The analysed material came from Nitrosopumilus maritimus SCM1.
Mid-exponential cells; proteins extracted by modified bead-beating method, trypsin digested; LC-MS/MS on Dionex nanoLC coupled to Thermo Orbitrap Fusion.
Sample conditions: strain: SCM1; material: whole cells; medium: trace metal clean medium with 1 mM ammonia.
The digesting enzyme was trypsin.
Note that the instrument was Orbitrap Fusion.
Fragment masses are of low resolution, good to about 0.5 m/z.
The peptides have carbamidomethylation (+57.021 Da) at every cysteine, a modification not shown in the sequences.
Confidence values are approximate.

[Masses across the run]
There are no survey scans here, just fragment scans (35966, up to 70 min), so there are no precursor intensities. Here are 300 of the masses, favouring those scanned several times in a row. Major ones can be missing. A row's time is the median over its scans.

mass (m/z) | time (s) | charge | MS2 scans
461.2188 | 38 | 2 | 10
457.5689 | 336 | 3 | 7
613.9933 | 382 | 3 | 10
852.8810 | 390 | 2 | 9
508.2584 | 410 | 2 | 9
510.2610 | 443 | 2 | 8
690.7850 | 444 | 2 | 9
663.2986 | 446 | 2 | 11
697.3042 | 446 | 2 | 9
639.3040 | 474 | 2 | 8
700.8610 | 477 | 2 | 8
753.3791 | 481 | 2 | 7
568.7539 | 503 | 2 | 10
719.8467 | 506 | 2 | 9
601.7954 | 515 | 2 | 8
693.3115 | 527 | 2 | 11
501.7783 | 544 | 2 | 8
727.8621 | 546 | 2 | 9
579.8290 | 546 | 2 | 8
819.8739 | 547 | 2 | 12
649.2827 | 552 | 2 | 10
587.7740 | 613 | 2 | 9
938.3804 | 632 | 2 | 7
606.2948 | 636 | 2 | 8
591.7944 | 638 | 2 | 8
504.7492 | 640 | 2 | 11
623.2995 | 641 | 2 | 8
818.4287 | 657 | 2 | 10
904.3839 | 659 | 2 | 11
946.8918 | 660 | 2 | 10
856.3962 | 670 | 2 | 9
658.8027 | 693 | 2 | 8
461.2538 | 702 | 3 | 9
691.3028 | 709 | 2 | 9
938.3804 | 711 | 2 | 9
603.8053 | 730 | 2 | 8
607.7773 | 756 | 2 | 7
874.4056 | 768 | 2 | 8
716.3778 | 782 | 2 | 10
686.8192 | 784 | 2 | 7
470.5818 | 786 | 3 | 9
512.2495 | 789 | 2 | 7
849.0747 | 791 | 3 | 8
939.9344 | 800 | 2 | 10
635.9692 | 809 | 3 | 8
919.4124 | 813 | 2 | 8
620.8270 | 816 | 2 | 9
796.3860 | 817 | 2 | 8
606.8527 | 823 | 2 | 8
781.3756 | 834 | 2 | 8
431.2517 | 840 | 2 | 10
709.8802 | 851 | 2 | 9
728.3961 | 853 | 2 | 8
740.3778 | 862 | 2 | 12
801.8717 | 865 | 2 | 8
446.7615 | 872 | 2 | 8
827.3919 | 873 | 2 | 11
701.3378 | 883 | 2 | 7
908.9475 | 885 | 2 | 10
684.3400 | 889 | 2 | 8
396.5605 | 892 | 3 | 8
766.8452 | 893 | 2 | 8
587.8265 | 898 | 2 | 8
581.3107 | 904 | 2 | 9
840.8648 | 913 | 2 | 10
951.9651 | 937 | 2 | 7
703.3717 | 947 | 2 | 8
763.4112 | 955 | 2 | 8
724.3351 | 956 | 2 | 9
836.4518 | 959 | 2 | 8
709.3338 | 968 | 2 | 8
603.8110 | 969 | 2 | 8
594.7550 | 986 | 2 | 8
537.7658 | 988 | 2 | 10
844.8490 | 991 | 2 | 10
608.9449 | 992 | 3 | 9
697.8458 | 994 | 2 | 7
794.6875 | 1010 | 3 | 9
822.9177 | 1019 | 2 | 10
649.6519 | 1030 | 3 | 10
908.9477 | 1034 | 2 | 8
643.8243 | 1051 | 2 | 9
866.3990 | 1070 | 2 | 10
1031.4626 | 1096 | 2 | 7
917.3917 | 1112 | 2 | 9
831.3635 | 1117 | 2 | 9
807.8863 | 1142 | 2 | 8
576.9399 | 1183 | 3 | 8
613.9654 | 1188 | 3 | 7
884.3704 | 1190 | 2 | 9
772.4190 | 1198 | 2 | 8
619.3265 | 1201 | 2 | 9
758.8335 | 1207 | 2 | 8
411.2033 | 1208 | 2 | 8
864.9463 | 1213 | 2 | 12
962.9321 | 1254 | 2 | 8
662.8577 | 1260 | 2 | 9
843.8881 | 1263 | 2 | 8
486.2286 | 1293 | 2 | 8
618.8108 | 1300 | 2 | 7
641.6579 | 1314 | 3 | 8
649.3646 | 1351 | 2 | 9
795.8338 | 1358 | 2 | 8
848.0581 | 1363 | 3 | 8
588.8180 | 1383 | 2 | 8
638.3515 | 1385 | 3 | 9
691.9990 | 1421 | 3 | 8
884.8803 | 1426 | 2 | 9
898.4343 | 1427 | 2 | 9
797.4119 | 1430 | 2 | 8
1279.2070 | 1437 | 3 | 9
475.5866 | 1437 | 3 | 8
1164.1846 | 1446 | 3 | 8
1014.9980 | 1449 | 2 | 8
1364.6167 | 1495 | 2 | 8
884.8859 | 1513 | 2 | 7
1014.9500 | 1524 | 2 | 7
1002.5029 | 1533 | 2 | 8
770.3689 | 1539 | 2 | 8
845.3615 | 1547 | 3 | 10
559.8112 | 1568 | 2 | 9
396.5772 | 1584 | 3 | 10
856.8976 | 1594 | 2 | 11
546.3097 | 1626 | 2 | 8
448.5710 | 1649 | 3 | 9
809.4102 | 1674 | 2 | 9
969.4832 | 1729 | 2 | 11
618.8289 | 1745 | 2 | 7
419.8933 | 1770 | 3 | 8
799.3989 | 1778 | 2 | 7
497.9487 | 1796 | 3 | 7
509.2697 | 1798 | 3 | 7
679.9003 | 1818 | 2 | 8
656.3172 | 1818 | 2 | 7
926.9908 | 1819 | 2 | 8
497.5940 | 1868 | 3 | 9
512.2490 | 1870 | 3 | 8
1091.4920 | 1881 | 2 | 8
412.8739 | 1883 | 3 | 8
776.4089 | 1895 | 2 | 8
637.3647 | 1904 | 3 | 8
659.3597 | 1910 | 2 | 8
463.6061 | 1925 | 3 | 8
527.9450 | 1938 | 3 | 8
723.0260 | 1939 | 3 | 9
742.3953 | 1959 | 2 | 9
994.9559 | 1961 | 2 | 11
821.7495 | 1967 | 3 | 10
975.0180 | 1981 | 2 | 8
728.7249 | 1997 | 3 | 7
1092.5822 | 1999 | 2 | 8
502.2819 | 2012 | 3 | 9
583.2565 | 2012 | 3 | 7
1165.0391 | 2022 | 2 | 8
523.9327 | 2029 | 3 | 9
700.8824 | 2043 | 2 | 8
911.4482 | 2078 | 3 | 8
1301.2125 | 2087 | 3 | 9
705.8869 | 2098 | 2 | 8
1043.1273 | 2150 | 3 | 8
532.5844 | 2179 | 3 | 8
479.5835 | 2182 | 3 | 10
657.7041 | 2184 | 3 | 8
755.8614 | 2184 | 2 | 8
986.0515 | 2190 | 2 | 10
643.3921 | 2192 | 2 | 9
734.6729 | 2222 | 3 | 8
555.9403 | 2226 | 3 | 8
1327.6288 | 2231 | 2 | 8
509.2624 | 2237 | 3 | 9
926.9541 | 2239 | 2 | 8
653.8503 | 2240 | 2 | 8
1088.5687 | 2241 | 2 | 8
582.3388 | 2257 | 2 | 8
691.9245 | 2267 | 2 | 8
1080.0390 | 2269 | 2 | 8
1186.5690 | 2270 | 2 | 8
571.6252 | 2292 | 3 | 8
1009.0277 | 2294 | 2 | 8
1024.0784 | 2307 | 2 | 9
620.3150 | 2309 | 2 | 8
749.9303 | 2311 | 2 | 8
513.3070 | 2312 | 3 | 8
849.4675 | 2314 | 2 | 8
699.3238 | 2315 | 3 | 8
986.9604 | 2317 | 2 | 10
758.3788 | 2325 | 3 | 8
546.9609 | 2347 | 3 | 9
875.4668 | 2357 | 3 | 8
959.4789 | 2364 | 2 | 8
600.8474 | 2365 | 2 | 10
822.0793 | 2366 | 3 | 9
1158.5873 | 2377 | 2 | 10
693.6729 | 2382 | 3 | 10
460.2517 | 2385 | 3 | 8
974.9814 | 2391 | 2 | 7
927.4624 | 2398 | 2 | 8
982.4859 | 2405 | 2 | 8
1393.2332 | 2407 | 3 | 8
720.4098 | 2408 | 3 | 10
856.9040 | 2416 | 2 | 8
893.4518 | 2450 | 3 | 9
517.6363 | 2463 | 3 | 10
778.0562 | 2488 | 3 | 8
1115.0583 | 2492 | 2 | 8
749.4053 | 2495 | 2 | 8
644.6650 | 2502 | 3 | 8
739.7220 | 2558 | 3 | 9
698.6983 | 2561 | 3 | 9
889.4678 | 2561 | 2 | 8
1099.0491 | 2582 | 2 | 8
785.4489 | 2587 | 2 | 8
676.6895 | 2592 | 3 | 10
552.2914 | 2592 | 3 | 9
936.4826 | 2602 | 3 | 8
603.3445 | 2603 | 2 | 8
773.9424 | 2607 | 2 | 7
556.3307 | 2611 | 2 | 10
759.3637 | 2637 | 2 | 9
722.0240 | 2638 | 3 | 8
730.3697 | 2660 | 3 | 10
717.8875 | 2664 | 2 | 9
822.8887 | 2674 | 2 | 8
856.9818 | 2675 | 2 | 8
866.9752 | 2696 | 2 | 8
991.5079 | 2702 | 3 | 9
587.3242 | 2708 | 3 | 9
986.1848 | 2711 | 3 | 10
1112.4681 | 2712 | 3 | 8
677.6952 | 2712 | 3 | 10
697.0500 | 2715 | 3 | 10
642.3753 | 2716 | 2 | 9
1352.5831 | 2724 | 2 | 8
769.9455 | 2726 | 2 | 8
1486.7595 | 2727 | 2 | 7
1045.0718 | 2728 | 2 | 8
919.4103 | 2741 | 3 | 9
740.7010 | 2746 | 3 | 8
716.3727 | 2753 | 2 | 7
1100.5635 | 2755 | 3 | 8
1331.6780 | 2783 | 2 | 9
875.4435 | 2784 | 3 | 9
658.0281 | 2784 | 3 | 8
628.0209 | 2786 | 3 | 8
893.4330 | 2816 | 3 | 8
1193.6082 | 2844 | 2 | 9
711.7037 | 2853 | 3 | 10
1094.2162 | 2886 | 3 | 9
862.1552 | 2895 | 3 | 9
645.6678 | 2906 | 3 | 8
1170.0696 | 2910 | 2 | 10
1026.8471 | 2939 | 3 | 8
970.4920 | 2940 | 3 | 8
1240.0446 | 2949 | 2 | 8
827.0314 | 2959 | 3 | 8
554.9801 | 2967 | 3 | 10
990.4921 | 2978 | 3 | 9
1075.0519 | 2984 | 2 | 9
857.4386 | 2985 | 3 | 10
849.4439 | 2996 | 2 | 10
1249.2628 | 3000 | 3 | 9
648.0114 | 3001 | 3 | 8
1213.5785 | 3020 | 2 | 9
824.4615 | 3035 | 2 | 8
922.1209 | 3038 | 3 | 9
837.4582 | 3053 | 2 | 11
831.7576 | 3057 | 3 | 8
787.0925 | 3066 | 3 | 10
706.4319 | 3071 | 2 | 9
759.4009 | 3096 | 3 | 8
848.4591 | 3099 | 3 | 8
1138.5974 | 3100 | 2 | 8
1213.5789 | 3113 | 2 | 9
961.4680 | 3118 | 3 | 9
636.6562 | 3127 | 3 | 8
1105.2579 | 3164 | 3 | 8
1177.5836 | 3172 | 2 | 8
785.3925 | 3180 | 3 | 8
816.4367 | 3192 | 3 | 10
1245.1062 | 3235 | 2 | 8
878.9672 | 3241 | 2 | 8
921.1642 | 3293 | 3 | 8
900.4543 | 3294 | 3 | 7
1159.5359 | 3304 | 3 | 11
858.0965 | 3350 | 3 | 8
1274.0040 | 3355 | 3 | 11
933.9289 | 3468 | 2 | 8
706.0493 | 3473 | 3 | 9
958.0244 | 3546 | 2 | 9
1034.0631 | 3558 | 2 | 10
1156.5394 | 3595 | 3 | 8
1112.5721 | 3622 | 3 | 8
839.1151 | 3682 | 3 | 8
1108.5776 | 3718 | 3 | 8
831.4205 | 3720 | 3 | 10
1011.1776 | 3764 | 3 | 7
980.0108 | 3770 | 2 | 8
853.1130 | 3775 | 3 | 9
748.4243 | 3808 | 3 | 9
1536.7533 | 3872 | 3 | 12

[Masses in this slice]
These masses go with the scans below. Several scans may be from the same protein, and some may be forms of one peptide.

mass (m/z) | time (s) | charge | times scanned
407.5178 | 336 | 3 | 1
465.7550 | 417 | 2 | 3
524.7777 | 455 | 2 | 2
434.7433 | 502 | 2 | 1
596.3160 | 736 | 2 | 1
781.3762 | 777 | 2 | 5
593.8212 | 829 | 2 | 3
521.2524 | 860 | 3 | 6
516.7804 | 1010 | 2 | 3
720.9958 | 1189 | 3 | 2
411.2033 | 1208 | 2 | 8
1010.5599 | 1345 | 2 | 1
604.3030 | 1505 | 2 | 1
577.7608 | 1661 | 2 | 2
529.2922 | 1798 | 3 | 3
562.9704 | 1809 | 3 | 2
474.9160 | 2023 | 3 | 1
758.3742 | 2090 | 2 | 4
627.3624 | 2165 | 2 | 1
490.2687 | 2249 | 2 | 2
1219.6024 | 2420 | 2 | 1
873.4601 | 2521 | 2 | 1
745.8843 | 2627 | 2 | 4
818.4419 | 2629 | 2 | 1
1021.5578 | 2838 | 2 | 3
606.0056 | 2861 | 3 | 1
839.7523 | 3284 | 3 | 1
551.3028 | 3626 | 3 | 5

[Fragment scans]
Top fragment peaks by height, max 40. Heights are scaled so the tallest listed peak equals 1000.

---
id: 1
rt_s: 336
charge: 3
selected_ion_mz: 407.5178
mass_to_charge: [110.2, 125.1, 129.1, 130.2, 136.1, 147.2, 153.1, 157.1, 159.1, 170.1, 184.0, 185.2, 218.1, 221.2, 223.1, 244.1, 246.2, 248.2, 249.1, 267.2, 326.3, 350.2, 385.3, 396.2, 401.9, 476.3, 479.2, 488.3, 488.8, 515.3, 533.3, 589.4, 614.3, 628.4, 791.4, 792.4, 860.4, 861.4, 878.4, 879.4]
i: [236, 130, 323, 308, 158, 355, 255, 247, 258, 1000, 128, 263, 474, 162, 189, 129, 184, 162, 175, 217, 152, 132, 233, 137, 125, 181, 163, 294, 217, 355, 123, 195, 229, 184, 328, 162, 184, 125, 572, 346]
Top candidate: NMPSYNEHTK - 99%
Protein: N-acetyltransferase domain-containing protein (Nmar_0133, A9A1R2)
Annotation: {"878.4": "y(7)", "218.1": "a(2)", "147.2": "y(1)", "879.4": "y(7) M+1", "791.4": "y(6)", "129.1": "y(1)-H2O", "488.3": "y(8)++", "110.2": "imm. H", "385.3": "y(3)", "860.4": "y(7)-H2O", "246.2": "b(2)", "628.4": "y(5)", "792.4": "y(6) M+1", "248.2": "y(2)", "136.1": "imm. Y", "396.2": "y(6)++", "401.9": "prec-H2O+++", "861.4": "y(7)-H2O M+1"}

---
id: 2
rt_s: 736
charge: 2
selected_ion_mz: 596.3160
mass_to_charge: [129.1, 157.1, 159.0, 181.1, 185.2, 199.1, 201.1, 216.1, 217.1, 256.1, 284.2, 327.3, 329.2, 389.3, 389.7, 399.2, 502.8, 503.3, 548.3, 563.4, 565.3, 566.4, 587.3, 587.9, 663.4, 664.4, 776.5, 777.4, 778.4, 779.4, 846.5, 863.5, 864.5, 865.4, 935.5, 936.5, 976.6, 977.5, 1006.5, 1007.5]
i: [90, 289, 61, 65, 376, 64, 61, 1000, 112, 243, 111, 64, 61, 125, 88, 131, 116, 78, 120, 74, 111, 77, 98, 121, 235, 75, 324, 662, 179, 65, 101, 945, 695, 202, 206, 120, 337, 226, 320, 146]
Top candidate: TNISLDSNTVK - 98%
Protein: Uncharacterized protein (Nmar_0533, A9A216)
Annotation: {"216.1": "b(2)", "863.5": "y(8)", "976.6": "y(9)", "776.5": "y(7)", "663.4": "y(6)", "977.5": "y(9) M+1", "399.2": "b(4)-NH3", "548.3": "y(5)", "846.5": "y(8)-NH3", "587.3": "prec-H2O++", "129.1": "y(1)-H2O", "664.4": "y(6) M+1", "199.1": "b(2)-NH3", "329.2": "b(3)"}

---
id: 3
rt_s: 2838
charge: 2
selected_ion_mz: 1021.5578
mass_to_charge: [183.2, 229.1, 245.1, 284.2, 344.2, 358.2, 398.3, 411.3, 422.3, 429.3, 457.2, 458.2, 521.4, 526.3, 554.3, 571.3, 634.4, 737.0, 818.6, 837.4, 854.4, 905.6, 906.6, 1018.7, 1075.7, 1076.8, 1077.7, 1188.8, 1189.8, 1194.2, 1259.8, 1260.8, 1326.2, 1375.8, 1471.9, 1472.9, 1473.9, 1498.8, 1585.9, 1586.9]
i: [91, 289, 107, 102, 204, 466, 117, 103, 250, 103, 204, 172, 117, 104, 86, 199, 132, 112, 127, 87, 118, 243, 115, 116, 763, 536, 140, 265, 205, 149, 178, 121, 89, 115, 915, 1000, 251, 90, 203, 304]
Top candidate: IDEVNPDAIGLSALLVSTSK - 99%
Protein: Methionine synthase (Nmar_1267, A9A1I4)
Annotation: {"1472.9": "y(15) M+1", "1471.9": "y(15)", "1075.7": "y(11)", "1076.8": "y(11) M+1", "358.2": "b(3)", "229.1": "b(2)", "1188.8": "y(12)", "422.3": "y(4)", "905.6": "y(9)", "1189.8": "y(12) M+1", "457.2": "b(4)", "1585.9": "y(16)", "571.3": "b(5)", "1259.8": "y(13)", "634.4": "y(6)", "818.6": "y(8)", "1260.8": "y(13) M+1", "854.4": "b(8)", "521.4": "y(5)", "1018.7": "y(10)", "906.6": "y(9) M+1", "429.3": "a(4)", "837.4": "b(8)-NH3", "554.3": "b(5)-NH3"}

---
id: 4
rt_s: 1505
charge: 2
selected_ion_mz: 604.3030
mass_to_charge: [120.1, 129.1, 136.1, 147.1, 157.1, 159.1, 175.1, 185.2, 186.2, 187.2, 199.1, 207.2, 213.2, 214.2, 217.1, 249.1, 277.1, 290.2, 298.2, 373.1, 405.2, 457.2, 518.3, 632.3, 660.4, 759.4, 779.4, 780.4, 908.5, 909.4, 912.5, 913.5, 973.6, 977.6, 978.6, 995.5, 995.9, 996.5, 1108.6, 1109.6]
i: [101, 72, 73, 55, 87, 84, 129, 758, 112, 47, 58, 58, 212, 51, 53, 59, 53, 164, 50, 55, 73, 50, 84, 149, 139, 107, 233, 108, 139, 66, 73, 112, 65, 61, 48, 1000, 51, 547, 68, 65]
Top candidate: VLSEFNLDDR - 99%
Protein: ORC1-type DNA replication protein (Nmar_1683, A9A2Q2)
Annotation: {"995.5": "y(8)", "185.2": "a(2)", "779.4": "y(6)", "213.2": "b(2)", "290.2": "y(2)", "632.3": "y(5)", "908.5": "y(7)", "175.1": "y(1)", "780.4": "y(6) M+1", "120.1": "imm. F", "157.1": "y(1)-H2O", "518.3": "y(4)", "405.2": "y(3)", "1108.6": "y(9)", "909.4": "y(7) M+1", "977.6": "y(8)-H2O", "978.6": "y(8)-H2O M+1"}

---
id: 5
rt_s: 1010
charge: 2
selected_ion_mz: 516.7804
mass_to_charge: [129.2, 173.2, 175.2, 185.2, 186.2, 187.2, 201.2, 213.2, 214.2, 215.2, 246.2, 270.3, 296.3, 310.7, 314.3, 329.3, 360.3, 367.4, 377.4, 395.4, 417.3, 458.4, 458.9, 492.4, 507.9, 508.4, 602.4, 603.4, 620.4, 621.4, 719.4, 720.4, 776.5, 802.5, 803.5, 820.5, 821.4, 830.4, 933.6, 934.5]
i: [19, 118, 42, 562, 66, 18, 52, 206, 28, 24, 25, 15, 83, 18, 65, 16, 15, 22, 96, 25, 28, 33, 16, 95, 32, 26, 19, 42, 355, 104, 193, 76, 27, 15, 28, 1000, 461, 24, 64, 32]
Top candidate: VITVQDMAR - 99%
Protein: Small subunit ribosomal protein S25e (Nmar_0930, A9A2B5)
Annotation: {"820.5": "y(7)", "185.2": "a(2)", "821.4": "y(7) M+1", "620.4": "y(5)", "213.2": "b(2)", "719.4": "y(6)", "621.4": "y(5) M+1", "377.4": "y(3)", "492.4": "y(4)", "296.3": "b(3)-H2O", "720.4": "y(6) M+1", "314.3": "b(3)", "933.6": "y(8)", "603.4": "y(5)-NH3", "175.2": "y(1)", "458.4": "y(8)-H2O++", "934.5": "y(8) M+1", "507.9": "prec-H2O++", "803.5": "y(7)-NH3", "246.2": "y(2)", "395.4": "b(4)-H2O", "802.5": "y(7)-H2O"}

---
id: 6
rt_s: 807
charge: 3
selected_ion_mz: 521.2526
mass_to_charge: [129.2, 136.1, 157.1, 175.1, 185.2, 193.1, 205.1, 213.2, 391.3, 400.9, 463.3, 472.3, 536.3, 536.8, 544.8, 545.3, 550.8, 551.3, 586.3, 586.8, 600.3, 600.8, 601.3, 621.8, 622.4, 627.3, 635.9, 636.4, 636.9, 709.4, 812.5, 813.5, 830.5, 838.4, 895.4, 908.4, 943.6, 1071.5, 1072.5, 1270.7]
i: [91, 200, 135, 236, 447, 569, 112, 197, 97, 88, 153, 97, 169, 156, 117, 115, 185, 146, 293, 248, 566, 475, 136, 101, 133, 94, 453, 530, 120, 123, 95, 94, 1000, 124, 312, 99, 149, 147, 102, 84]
Top candidate: VGGYSGHHLYQAVSS - 90%
Protein: Small subunit ribosomal protein S25e (Nmar_0930, A9A2B5)
Annotation: {"193.1": "y(2)", "600.3": "b(11)++", "635.9": "b(12)++", "175.1": "y(2)-H2O", "136.1": "imm. Y", "536.3": "b(10)++", "1071.5": "b(10)", "157.1": "b(2)", "1072.5": "b(10) M+1", "908.4": "b(9)", "129.2": "a(2)", "400.9": "b(11)+++", "1270.7": "b(12)"}

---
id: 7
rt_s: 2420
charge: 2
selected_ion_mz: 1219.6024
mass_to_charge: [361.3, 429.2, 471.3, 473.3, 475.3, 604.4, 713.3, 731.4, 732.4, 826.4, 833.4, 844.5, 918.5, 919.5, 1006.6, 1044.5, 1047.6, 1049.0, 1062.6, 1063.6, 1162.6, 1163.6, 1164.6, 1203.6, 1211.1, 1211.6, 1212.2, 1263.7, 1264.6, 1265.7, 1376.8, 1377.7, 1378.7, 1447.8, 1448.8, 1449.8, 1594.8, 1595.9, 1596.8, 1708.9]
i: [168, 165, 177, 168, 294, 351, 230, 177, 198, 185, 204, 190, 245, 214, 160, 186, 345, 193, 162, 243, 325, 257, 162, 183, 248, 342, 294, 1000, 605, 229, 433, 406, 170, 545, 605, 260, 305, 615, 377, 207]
Top candidate: ITGAGGGGCIFALTDESNLENTIK - 90%
Protein: Mevalonate kinase (mvk, A9A427)
Annotation: {"1263.7": "y(11)", "1264.6": "y(11) M+1", "1448.8": "y(13) M+1", "1447.8": "y(13)", "1376.8": "y(12)", "1377.7": "y(12) M+1", "604.4": "y(5)", "1047.6": "y(9)", "1162.6": "y(10)", "1594.8": "y(14)", "475.3": "y(4)", "1163.6": "y(10) M+1", "918.5": "y(8)", "713.3": "b(9)-H2O", "844.5": "b(10)", "1044.5": "b(12)-H2O", "826.4": "b(10)-H2O", "731.4": "b(9)", "361.3": "y(3)", "429.2": "a(6)", "1062.6": "b(12)"}

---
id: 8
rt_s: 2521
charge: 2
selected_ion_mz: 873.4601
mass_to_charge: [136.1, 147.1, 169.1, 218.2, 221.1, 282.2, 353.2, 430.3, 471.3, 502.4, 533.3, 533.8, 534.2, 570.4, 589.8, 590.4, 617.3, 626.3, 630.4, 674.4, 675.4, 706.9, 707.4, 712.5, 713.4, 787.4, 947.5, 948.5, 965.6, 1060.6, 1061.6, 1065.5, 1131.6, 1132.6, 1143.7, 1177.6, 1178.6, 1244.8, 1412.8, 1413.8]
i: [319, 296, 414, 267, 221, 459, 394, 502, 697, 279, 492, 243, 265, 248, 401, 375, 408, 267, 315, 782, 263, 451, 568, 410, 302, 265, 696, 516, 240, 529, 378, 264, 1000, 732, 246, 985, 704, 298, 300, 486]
Top candidate: YGLPAIALCIGPNGMAK - 99%
Protein: Methionine synthase (Nmar_1267, A9A1I4)
Annotation: {"1131.6": "y(11)", "674.4": "y(7)", "1132.6": "y(11) M+1", "947.5": "y(9)", "1060.6": "y(10)", "948.5": "y(9) M+1", "706.9": "y(14)++", "617.3": "y(6)", "1061.6": "y(10) M+1", "1412.8": "y(14)", "1244.8": "y(12)", "147.1": "y(1)", "502.4": "b(5)", "218.2": "y(2)", "787.4": "y(8)", "675.4": "y(7) M+1", "221.1": "b(2)"}

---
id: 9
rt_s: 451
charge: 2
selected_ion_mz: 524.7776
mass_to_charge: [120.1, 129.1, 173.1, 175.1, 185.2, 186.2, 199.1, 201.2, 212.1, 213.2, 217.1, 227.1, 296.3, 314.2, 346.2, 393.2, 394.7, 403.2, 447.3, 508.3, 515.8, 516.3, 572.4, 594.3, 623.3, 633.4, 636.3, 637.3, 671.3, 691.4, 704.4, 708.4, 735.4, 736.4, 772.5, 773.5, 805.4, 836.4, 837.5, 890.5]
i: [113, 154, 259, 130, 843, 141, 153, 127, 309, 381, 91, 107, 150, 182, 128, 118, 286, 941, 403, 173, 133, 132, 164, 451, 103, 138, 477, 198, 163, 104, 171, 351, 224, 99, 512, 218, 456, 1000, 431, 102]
Compared with scan 5, the neutral mass is about 15.99 Da heavier. Recurring here: scan 5's b(2), b(3) and y(1). Shifted by that mass: that scan's y(3) to 393.2, y(4) to 508.3, y(5) to 636.3, y(6) to 735.4, y(7) to 836.4.
Top candidate: VITVQDM[+15.9949]AR - 99%
Protein: Small subunit ribosomal protein S25e (Nmar_0930, A9A2B5)
Annotation: {"836.4": "y(7)", "185.2": "a(2)", "636.3": "y(5)", "837.5": "y(7) M+1", "213.2": "b(2)", "735.4": "y(6)", "637.3": "y(5) M+1", "314.2": "b(3)", "508.3": "y(4)", "296.3": "b(3)-H2O", "515.8": "prec-H2O++", "175.1": "y(1)", "393.2": "y(3)", "736.4": "y(6) M+1"}

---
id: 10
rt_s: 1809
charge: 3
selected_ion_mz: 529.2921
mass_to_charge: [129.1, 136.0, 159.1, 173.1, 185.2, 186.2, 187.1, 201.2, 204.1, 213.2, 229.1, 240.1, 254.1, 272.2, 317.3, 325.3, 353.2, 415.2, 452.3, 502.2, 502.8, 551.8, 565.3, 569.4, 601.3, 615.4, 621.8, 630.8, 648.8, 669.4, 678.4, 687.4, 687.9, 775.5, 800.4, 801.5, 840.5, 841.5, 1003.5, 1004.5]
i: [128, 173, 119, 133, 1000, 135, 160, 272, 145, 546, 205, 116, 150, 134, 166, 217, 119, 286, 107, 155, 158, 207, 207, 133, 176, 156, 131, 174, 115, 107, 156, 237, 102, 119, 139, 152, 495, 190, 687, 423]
Top candidate: LVLGTVYGDVHDIGK - 99%
Protein: Methionine synthase (Nmar_1267, A9A1I4)
Annotation: {"185.2": "a(2)", "1003.5": "y(9)", "213.2": "b(2)", "840.5": "y(8)", "1004.5": "y(9) M+1", "687.4": "y(13)++", "551.8": "y(10)++", "565.3": "b(6)-H2O", "841.5": "y(8) M+1", "630.8": "y(12)++", "136.0": "imm. Y", "317.3": "y(3)", "187.1": "y(2)-NH3", "678.4": "y(13)-H2O++", "502.2": "y(9)++", "204.1": "y(2)", "569.4": "y(5)", "621.8": "y(12)-H2O++", "129.1": "y(1)-H2O", "159.1": "y(3)++"}

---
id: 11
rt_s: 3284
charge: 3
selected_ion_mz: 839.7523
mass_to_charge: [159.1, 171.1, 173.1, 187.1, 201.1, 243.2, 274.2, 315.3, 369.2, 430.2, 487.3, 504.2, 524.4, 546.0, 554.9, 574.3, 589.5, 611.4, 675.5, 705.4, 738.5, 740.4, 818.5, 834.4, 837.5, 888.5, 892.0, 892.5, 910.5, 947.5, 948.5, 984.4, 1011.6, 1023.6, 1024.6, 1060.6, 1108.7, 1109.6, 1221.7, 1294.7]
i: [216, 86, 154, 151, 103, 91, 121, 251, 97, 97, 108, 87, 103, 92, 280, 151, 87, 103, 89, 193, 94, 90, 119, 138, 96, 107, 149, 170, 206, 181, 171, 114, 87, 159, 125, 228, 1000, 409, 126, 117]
Top candidate: EGSTEPTAVNTGSLILEIMSGDPAK - 90%
Protein: Uncharacterized protein (Nmar_1679, A9A2P8)
Annotation: {"315.3": "y(3)", "1060.6": "y(10)", "159.1": "a(2)", "705.4": "y(7)", "947.5": "y(9)", "574.3": "y(6)", "187.1": "b(2)", "274.2": "b(3)", "818.5": "y(8)", "487.3": "y(5)", "201.1": "y(2)-NH3", "430.2": "y(4)", "504.2": "b(5)"}

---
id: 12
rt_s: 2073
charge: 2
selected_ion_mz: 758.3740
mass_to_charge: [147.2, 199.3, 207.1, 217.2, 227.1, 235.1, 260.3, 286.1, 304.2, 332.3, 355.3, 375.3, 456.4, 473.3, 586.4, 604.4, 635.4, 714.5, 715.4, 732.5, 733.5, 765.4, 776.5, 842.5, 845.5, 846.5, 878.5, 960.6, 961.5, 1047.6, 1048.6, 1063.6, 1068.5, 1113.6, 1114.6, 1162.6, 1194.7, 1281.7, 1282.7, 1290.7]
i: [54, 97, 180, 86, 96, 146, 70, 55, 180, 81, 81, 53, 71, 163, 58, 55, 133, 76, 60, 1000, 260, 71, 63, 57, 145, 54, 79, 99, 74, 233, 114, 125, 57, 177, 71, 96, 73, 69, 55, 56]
Top candidate: FSSFSDLPPYDLK - 99%
Protein: SnoaL-like domain-containing protein (Nmar_1077, A9A4J5)
Annotation: {"732.5": "y(6)", "733.5": "y(6) M+1", "1047.6": "y(9)", "207.1": "a(2)", "304.2": "b(3)-H2O", "1113.6": "a(10)", "235.1": "b(2)", "845.5": "y(7)", "635.4": "y(5)", "1048.6": "y(9) M+1", "960.6": "y(8)", "217.2": "b(2)-H2O", "714.5": "y(6)-H2O", "961.5": "y(8) M+1", "1194.7": "y(10)", "260.3": "y(2)", "1281.7": "y(11)", "1282.7": "y(11) M+1", "846.5": "y(7) M+1", "147.2": "y(1)", "375.3": "y(3)"}

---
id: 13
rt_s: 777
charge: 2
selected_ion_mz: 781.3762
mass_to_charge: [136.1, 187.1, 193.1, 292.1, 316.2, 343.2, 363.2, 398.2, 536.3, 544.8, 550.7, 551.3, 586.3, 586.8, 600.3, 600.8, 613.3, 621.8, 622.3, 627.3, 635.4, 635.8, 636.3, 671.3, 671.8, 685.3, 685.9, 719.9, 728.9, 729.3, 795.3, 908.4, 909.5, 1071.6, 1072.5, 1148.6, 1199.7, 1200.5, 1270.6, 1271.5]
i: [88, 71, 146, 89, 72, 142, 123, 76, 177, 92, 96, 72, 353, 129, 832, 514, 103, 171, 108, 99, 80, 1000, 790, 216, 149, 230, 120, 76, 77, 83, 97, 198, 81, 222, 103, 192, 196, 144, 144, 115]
Same neutral mass as scan 6, in a different charge state and at about the same time. The peaks in common include scan 6's b(9), b(10), b(10)++, b(11)++, b(12), b(12)++ and y(2).
Top candidate: VGGYSGHHLYQAVSS - 98%
Protein: Small subunit ribosomal protein S25e (Nmar_0930, A9A2B5)
Annotation: {"635.8": "b(12)++", "600.3": "b(11)++", "685.3": "b(13)++", "1071.6": "b(10)", "908.4": "b(9)", "1199.7": "b(11)", "536.3": "b(10)++", "193.1": "y(2)", "1200.5": "b(11) M+1", "1270.6": "b(12)", "363.2": "y(4)", "1271.5": "b(12) M+1", "1072.5": "b(10) M+1", "795.3": "b(8)", "292.1": "y(3)", "136.1": "imm. Y", "909.5": "b(9) M+1", "728.9": "b(14)++", "719.9": "b(14)-H2O++", "398.2": "b(8)++"}

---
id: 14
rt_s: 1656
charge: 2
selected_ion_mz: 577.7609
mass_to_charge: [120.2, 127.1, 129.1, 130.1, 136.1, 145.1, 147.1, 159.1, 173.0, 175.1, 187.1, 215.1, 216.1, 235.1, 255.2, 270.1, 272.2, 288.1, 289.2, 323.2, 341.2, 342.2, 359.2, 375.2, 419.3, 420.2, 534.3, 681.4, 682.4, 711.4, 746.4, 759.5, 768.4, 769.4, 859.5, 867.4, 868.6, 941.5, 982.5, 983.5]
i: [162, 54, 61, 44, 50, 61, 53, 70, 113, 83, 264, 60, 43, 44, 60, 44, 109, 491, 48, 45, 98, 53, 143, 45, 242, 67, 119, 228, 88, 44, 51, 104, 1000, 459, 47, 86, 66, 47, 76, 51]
Top candidate: GDDVSFDFPR - 99%
Protein: Methionine synthase (Nmar_1267, A9A1I4)
Annotation: {"768.4": "y(6)", "288.1": "b(3)", "769.4": "y(6) M+1", "419.3": "y(3)", "681.4": "y(5)", "120.2": "imm. F", "359.2": "a(4)", "534.3": "y(4)", "173.0": "b(2)", "272.2": "y(2)", "341.2": "y(5)++", "682.4": "y(5) M+1", "867.4": "y(7)", "175.1": "y(1)", "982.5": "y(8)", "420.2": "y(3) M+1", "145.1": "a(2)", "255.2": "y(2)-NH3", "983.5": "y(8) M+1", "270.1": "b(3)-H2O"}

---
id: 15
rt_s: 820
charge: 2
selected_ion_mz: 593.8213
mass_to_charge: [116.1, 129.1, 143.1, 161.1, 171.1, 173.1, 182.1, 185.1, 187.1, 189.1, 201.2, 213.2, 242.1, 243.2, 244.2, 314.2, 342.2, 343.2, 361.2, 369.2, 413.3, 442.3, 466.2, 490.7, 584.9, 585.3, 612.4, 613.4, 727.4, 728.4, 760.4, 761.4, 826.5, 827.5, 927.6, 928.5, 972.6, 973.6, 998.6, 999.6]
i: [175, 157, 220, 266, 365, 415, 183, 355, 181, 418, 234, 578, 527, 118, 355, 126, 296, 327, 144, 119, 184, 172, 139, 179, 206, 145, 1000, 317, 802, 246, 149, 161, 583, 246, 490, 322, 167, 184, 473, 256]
Top candidate: STATVDPASLPK - 99%
Protein: Methionine synthase (Nmar_1267, A9A1I4)
Annotation: {"612.4": "y(6)", "727.4": "y(7)", "826.5": "y(8)", "242.1": "b(3)-H2O", "927.6": "y(9)", "998.6": "y(10)", "189.1": "b(2)", "171.1": "b(2)-H2O", "244.2": "y(2)", "343.2": "b(4)-H2O", "928.5": "y(9) M+1", "613.4": "y(6) M+1", "161.1": "a(2)", "999.6": "y(10) M+1", "728.4": "y(7) M+1", "827.5": "y(8) M+1", "584.9": "prec-H2O++", "490.7": "y(10)-H2O++", "442.3": "b(5)-H2O", "129.1": "y(1)-H2O", "361.2": "b(4)"}

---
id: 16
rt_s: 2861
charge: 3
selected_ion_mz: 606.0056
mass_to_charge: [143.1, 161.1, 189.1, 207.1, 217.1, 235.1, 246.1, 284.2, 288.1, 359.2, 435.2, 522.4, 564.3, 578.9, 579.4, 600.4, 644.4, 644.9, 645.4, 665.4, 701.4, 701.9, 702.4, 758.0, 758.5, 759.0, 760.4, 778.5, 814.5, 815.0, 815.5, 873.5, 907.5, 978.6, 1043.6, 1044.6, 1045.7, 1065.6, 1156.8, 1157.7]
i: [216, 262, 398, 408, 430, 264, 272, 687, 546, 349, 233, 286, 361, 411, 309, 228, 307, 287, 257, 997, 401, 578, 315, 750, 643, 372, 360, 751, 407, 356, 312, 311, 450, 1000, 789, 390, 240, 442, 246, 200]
Top candidate: STLLNMIGLLDRPTSGK - 99%
Protein: ABC transporter related (Nmar_1713, A9A2T2)
Annotation: {"1043.6": "y(10)", "758.0": "y(14)++", "284.2": "b(3)-H2O", "578.9": "y(11)++", "814.5": "y(15)++", "701.4": "y(13)++", "189.1": "b(2)", "1044.6": "y(10) M+1", "760.4": "y(7)", "873.5": "y(8)", "644.4": "y(12)++", "522.4": "y(10)++", "161.1": "a(2)", "1156.8": "y(11)", "600.4": "prec-H2O+++", "1157.7": "y(11) M+1"}

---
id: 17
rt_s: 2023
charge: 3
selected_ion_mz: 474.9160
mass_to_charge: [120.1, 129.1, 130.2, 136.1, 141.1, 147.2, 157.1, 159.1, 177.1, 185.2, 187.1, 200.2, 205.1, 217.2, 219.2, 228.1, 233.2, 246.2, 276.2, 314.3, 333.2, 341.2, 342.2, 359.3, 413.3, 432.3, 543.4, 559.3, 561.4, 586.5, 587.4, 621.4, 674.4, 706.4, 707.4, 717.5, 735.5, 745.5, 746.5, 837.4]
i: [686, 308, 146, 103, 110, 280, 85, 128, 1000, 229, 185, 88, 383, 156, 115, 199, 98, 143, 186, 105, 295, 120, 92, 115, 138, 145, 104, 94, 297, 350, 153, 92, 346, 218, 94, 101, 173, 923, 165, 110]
Top candidate: ADEKDFMLNLVK - 99%
Protein: Methionine synthase (Nmar_1267, A9A1I4)
Annotation: {"120.1": "imm. F", "586.5": "y(5)", "129.1": "y(1)-H2O", "147.2": "y(1)", "706.4": "b(6)", "187.1": "b(2)", "587.4": "y(5) M+1", "246.2": "y(2)", "413.3": "y(10)+++", "159.1": "a(2)", "359.3": "y(3)", "837.4": "b(7)", "717.5": "y(6)", "559.3": "b(5)", "707.4": "b(6) M+1"}

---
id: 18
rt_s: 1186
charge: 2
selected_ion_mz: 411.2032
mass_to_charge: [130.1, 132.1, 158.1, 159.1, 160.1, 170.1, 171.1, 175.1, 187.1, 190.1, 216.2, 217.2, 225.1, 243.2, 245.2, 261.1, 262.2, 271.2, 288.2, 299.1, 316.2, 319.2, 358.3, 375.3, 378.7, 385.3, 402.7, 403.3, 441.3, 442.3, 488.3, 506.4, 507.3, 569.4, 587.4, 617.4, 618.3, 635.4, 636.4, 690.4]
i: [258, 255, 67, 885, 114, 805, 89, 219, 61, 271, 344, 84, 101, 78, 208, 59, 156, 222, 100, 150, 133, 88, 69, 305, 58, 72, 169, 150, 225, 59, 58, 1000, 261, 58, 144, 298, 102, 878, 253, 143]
Top candidate: EEGSSKGK - 70% / EGESSKGK - 5% / anything else - 25%
Protein: Methionine synthase (Nmar_1267, A9A1I4), if the peptide is right
Annotation under the best match: {"506.4": "y(5)", "507.3": "y(5) M+1", "130.1": "y(1)-NH3", "403.3": "b(4)", "316.2": "b(3)", "288.2": "a(3)", "385.3": "b(4)-H2O", "187.1": "y(2)-NH3", "488.3": "y(5)-H2O"}

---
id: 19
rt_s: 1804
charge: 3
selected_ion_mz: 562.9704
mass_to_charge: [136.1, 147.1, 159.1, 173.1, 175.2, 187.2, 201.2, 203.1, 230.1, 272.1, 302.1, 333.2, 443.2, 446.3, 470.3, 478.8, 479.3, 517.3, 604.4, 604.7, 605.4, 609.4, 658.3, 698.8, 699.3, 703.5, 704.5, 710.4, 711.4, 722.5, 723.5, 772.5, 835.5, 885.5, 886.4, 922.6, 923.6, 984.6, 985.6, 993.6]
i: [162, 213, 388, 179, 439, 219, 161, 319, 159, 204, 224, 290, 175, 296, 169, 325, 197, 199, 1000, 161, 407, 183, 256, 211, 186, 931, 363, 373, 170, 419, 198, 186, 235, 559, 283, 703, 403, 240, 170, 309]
Top candidate: LKDGIENDVVSAIADK - 99%
Protein: Methionine synthase (Nmar_1267, A9A1I4)
Annotation: {"604.4": "y(6)", "703.5": "y(7)", "885.5": "b(8)", "704.5": "y(7) M+1", "446.3": "y(4)", "333.2": "y(3)", "886.4": "b(8) M+1", "984.6": "b(9)", "147.1": "y(1)", "517.3": "y(5)", "443.2": "b(8)++", "985.6": "b(9) M+1"}

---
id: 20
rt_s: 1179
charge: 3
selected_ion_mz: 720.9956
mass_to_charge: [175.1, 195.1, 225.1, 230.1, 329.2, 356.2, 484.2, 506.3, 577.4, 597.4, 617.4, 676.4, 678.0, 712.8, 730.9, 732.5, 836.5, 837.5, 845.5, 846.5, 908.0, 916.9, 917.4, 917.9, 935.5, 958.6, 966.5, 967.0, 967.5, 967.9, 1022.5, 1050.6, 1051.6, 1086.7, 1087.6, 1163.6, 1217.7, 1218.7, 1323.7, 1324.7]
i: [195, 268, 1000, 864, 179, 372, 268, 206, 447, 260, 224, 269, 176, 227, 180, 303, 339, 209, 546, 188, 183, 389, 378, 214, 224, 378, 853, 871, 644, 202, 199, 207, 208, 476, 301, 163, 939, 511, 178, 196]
Top candidate: TQVEDGAHCLDVCVATTER - 99%
Protein: Methionine synthase (Nmar_1267, A9A1I4)
Annotation: {"230.1": "b(2)", "966.5": "y(17)++", "577.4": "y(5)", "916.9": "y(16)++", "836.5": "y(7)", "676.4": "y(6)", "935.5": "y(8)", "837.5": "y(7) M+1", "1050.6": "y(9)", "506.3": "y(4)", "175.1": "y(1)", "908.0": "y(16)-H2O++", "730.9": "y(12)++", "329.2": "b(3)", "1323.7": "y(11)", "1163.6": "y(10)"}

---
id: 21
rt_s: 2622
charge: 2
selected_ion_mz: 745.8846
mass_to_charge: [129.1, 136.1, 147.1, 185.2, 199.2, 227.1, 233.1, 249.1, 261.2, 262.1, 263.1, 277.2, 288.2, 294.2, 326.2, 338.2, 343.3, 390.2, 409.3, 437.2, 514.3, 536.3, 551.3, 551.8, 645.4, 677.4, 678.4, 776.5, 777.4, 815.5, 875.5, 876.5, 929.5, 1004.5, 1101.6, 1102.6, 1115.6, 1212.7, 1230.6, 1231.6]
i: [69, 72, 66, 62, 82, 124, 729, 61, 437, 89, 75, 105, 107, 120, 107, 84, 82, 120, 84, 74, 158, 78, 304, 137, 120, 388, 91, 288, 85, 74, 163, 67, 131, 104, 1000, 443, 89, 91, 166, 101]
Top candidate: LFEPEVVYGYFK - 99%
Protein: Methionine synthase (Nmar_1267, A9A1I4)
Annotation: {"1101.6": "y(9)", "233.1": "a(2)", "1102.6": "y(9) M+1", "261.2": "b(2)", "677.4": "y(5)", "551.3": "y(9)++", "776.5": "y(6)", "1230.6": "y(10)", "875.5": "y(7)", "514.3": "y(4)", "390.2": "b(3)", "294.2": "y(2)", "277.2": "y(2)-NH3", "1004.5": "y(8)", "1231.6": "y(10) M+1", "678.4": "y(5) M+1", "1212.7": "y(10)-H2O", "777.4": "y(6) M+1", "136.1": "imm. Y", "129.1": "y(1)-H2O", "876.5": "y(7) M+1", "147.1": "y(1)"}

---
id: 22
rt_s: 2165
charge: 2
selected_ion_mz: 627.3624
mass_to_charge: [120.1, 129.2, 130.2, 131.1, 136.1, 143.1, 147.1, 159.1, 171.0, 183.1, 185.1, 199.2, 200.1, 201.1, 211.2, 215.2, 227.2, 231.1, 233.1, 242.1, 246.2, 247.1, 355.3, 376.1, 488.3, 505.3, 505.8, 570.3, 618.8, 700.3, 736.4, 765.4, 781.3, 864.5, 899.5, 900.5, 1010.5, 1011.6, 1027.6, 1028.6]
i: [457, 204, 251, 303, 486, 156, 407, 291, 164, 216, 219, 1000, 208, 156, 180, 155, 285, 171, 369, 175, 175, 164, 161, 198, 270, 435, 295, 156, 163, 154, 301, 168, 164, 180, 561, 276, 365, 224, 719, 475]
Top candidate: LIQYTFELVK - 99%
Protein: N-acetyltransferase domain-containing protein (Nmar_0133, A9A1R2)
Annotation: {"199.2": "a(2)", "1027.6": "y(8)", "899.5": "y(7)", "136.1": "imm. Y", "1028.6": "y(8) M+1", "120.1": "imm. F", "147.1": "y(1)", "1010.5": "y(8)-NH3", "736.4": "y(6)", "227.2": "b(2)", "900.5": "y(7) M+1", "488.3": "y(4)", "130.2": "y(1)-NH3", "1011.6": "y(8)-NH3 M+1", "129.2": "y(1)-H2O", "246.2": "y(2)", "355.3": "b(3)"}

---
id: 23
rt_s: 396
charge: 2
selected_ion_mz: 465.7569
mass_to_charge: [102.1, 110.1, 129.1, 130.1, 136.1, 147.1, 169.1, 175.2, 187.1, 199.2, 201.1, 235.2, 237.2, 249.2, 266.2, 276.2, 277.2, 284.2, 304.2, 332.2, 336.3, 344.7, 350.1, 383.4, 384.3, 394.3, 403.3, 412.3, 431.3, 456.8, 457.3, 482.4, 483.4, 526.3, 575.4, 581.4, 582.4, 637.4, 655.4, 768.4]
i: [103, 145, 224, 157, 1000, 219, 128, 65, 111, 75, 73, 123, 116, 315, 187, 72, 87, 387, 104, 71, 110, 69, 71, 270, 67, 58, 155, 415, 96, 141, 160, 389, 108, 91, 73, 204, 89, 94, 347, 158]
Top candidate: EGYVVVHK - 99%
Protein: Uncharacterized protein (Nmar_1679, A9A2P8)
Annotation: {"136.1": "imm. Y", "482.4": "y(4)", "284.2": "y(2)", "383.4": "y(3)", "129.1": "y(1)-H2O", "147.1": "y(1)", "581.4": "y(5)", "266.2": "y(2)-H2O", "110.1": "imm. H", "456.8": "prec-H2O++", "169.1": "b(2)-H2O", "187.1": "b(2)", "483.4": "y(4) M+1", "102.1": "a(1)", "431.3": "b(4)-H2O", "582.4": "y(5) M+1", "332.2": "b(3)-H2O", "350.1": "b(3)", "384.3": "y(3) M+1"}

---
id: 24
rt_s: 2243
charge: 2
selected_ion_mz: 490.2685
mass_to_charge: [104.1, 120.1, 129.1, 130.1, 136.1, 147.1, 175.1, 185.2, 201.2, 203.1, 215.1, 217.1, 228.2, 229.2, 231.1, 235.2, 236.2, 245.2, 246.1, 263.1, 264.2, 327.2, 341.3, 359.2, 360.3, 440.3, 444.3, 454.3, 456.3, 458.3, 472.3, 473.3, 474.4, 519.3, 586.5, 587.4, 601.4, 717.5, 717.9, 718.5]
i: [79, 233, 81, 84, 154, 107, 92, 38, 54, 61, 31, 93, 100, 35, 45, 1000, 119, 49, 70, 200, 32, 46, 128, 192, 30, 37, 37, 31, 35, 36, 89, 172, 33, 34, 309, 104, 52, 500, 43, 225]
Against scan 17, this peptide measures about 443.20 Da lighter. Recurring here: scan 17's y(1), y(2), y(3), y(5) and y(6). Moved by the same mass: that scan's b(6) to 263.1 (b(2) here).
Top candidate: DFMLNLVK - 99%
Protein: Methionine synthase (Nmar_1267, A9A1I4)
Annotation: {"235.2": "a(2)", "717.5": "y(6)", "586.5": "y(5)", "120.1": "imm. F", "263.1": "b(2)", "359.2": "y(3)", "473.3": "y(4)", "341.3": "y(3)-H2O", "147.1": "y(1)", "587.4": "y(5) M+1", "228.2": "y(2)-H2O", "130.1": "y(1)-NH3", "129.1": "y(1)-H2O", "104.1": "imm. M", "246.1": "y(2)", "245.2": "b(2)-H2O", "456.3": "y(4)-NH3", "474.4": "y(4) M+1", "360.3": "y(3) M+1"}

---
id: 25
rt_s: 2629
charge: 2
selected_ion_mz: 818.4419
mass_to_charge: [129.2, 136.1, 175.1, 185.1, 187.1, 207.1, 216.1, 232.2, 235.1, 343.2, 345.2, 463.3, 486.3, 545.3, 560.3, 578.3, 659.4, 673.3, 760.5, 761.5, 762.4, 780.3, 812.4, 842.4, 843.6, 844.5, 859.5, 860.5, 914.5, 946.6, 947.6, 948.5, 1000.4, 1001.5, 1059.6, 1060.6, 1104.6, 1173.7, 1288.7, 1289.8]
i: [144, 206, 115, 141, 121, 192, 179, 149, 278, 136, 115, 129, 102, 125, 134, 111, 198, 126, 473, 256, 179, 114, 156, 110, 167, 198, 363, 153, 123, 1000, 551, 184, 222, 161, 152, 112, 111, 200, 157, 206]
Top candidate: SFLDNLSVTNSIIGR - 99%
Protein: ORC1-type DNA replication protein (Nmar_1683, A9A2Q2)
Annotation: {"946.6": "y(9)", "947.6": "y(9) M+1", "760.5": "y(7)", "859.5": "y(8)", "235.1": "b(2)", "761.5": "y(7) M+1", "1173.7": "y(11)", "659.4": "y(6)", "207.1": "a(2)", "1288.7": "y(12)", "860.5": "y(8) M+1", "1059.6": "y(10)", "232.2": "y(2)", "560.3": "b(5)-NH3", "463.3": "b(4)", "673.3": "b(6)-NH3", "545.3": "y(5)", "345.2": "y(3)", "175.1": "y(1)", "1060.6": "y(10) M+1", "578.3": "y(11)-H2O++", "842.4": "y(8)-NH3"}

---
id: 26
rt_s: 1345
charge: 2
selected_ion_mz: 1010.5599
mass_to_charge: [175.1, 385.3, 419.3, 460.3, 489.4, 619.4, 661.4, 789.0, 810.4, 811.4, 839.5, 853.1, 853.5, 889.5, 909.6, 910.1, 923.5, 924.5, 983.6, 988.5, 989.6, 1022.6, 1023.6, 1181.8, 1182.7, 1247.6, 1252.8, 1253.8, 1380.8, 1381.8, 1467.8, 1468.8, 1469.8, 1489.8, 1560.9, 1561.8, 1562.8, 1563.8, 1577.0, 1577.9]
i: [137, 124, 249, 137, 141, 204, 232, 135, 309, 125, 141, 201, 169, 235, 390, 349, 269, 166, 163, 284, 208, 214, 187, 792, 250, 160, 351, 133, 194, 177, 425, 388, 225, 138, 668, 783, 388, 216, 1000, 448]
Top candidate: SDIKPVQAPTPTTIGEPIR - 99%
Protein: Methionine synthase (Nmar_1267, A9A1I4)
Annotation: {"1577.0": "y(15)", "1181.8": "y(11)", "1577.9": "y(15) M+1", "909.6": "y(17)++", "1252.8": "y(12)", "923.5": "b(18)++", "1182.7": "y(11) M+1", "853.1": "y(16)++", "1380.8": "y(13)", "1381.8": "y(13) M+1", "983.6": "y(9)", "839.5": "b(8)", "1489.8": "b(15)-NH3", "175.1": "y(1) or a(2)", "789.0": "y(15)++", "1253.8": "y(12) M+1", "385.3": "y(3)"}

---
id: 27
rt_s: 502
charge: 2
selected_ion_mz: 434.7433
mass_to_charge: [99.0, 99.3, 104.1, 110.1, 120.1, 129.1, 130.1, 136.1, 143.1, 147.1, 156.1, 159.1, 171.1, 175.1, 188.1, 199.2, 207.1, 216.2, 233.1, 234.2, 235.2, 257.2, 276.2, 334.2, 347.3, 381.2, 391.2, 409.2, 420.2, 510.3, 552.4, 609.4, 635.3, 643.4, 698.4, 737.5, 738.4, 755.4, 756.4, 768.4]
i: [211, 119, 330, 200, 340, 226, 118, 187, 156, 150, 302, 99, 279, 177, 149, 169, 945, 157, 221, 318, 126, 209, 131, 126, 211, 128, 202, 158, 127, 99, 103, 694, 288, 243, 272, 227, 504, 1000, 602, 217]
Top candidate: IGSTYISK - 99%
Protein: N-acetyltransferase domain-containing protein (Nmar_0133, A9A1R2)
Annotation: {"755.4": "y(7)", "756.4": "y(7) M+1", "738.4": "y(7)-NH3", "234.2": "y(2)", "635.3": "b(6)", "171.1": "b(2)", "698.4": "y(6)", "129.1": "y(1)-H2O", "347.3": "y(3)", "136.1": "imm. Y", "216.2": "y(2)-H2O", "143.1": "a(2)", "147.1": "y(1)", "510.3": "y(4)"}

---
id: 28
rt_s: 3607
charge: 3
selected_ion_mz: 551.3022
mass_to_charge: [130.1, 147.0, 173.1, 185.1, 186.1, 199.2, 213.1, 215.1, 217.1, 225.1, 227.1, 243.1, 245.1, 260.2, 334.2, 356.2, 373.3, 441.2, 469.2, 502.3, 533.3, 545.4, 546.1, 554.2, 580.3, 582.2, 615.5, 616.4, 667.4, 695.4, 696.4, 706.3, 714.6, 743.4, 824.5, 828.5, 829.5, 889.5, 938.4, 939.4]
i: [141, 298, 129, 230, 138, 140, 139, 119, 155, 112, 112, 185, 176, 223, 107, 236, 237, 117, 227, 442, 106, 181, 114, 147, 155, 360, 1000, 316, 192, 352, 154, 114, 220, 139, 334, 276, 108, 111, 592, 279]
Top candidate: DESHLIENVLELLK - 99%
Protein: Mevalonate kinase (mvk, A9A427)
Annotation: {"615.5": "y(5)", "938.4": "b(8)", "502.3": "y(4)", "582.2": "b(5)", "695.4": "b(6)", "824.5": "b(7)", "616.4": "y(5) M+1", "147.0": "y(1)", "939.4": "b(8) M+1", "828.5": "y(7)", "373.3": "y(3)", "469.2": "b(4)", "260.2": "y(2)", "714.6": "y(6)", "667.4": "a(6)", "545.4": "prec-H2O+++", "245.1": "b(2)", "217.1": "a(2)", "696.4": "b(6) M+1", "554.2": "a(5)", "130.1": "y(1)-NH3", "441.2": "a(4) or y(11)+++", "227.1": "b(2)-H2O", "829.5": "y(7) M+1"}

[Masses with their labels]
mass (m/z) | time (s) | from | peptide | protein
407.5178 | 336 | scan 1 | NMPSYNEHTK | N-acetyltransferase domain-containing protein (A9A1R2)
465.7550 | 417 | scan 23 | EGYVVVHK | Uncharacterized protein (A9A2P8)
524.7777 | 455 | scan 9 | VITVQDM[+15.9949]AR | Small subunit ribosomal protein S25e (A9A2B5)
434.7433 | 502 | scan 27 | IGSTYISK | N-acetyltransferase domain-containing protein (A9A1R2)
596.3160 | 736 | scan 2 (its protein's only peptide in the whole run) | TNISLDSNTVK | Uncharacterized protein (A9A216) (rests on one peptide)
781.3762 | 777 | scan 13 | VGGYSGHHLYQAVSS | Small subunit ribosomal protein S25e (A9A2B5)
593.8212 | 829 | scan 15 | STATVDPASLPK | Methionine synthase (A9A1I4)
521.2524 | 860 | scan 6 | VGGYSGHHLYQAVSS | Small subunit ribosomal protein S25e (A9A2B5)
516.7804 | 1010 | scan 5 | VITVQDMAR | Small subunit ribosomal protein S25e (A9A2B5)
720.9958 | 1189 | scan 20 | TQVEDGAHCLDVCVATTER | Methionine synthase (A9A1I4)
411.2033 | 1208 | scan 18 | EEGSSKGK (uncertain) | Methionine synthase (A9A1I4), if the peptide is right
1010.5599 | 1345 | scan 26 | SDIKPVQAPTPTTIGEPIR | Methionine synthase (A9A1I4)
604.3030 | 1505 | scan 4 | VLSEFNLDDR | ORC1-type DNA replication protein (A9A2Q2)
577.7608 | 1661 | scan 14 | GDDVSFDFPR | Methionine synthase (A9A1I4)
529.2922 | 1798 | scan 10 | LVLGTVYGDVHDIGK | Methionine synthase (A9A1I4)
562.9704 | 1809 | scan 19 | LKDGIENDVVSAIADK | Methionine synthase (A9A1I4)
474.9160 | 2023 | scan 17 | ADEKDFMLNLVK | Methionine synthase (A9A1I4)
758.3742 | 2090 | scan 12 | FSSFSDLPPYDLK | SnoaL-like domain-containing protein (A9A4J5)
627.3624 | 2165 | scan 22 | LIQYTFELVK | N-acetyltransferase domain-containing protein (A9A1R2)
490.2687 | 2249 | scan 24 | DFMLNLVK | Methionine synthase (A9A1I4)
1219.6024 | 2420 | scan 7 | ITGAGGGGCIFALTDESNLENTIK | mvk
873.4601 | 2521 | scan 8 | YGLPAIALCIGPNGMAK | Methionine synthase (A9A1I4)
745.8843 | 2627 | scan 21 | LFEPEVVYGYFK | Methionine synthase (A9A1I4)
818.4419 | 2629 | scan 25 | SFLDNLSVTNSIIGR | ORC1-type DNA replication protein (A9A2Q2)
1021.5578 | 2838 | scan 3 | IDEVNPDAIGLSALLVSTSK | Methionine synthase (A9A1I4)
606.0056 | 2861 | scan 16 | STLLNMIGLLDRPTSGK | ABC transporter related (A9A2T2)
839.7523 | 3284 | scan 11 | EGSTEPTAVNTGSLILEIMSGDPAK | Uncharacterized protein (A9A2P8)
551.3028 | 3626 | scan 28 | DESHLIENVLELLK | mvk

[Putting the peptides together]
- Scans 1, 22 and 27: 3 peptides of N-acetyltransferase domain-containing protein (Nmar_0133, A9A1R2). These scans cover residues 26-35, 55-62 and 118-127 of its 132 residues.
- Scans 3, 8, 10, 14, 15, 17, 19, 20, 21, 24 and 26: 11 peptides of Methionine synthase (Nmar_1267, A9A1I4). These scans cover residues 54-84, 139-155, 329-344, 429-443, 473-492, 575-605, 660-671 and 686-695 of its 832 residues. Scan 18 may belong here too.
- Scans 4 and 25: 2 peptides of ORC1-type DNA replication protein (Nmar_1683, A9A2Q2). These scans cover residues 28-42 and 194-203 of its 439 residues.
- Scans 5, 6, 9 and 13: 2 peptides of Small subunit ribosomal protein S25e (Nmar_0930, A9A2B5). These scans cover residues 56-64 and 89-103 of its 103 residues.
- Scans 7 and 28: 2 peptides of Mevalonate kinase (mvk, A9A427). These scans cover residues 211-224 and 268-291 of its 313 residues.
- Scans 11 and 23: 2 peptides of Uncharacterized protein (Nmar_1679, A9A2P8). These scans cover residues 98-105 and 156-180 of its 208 residues.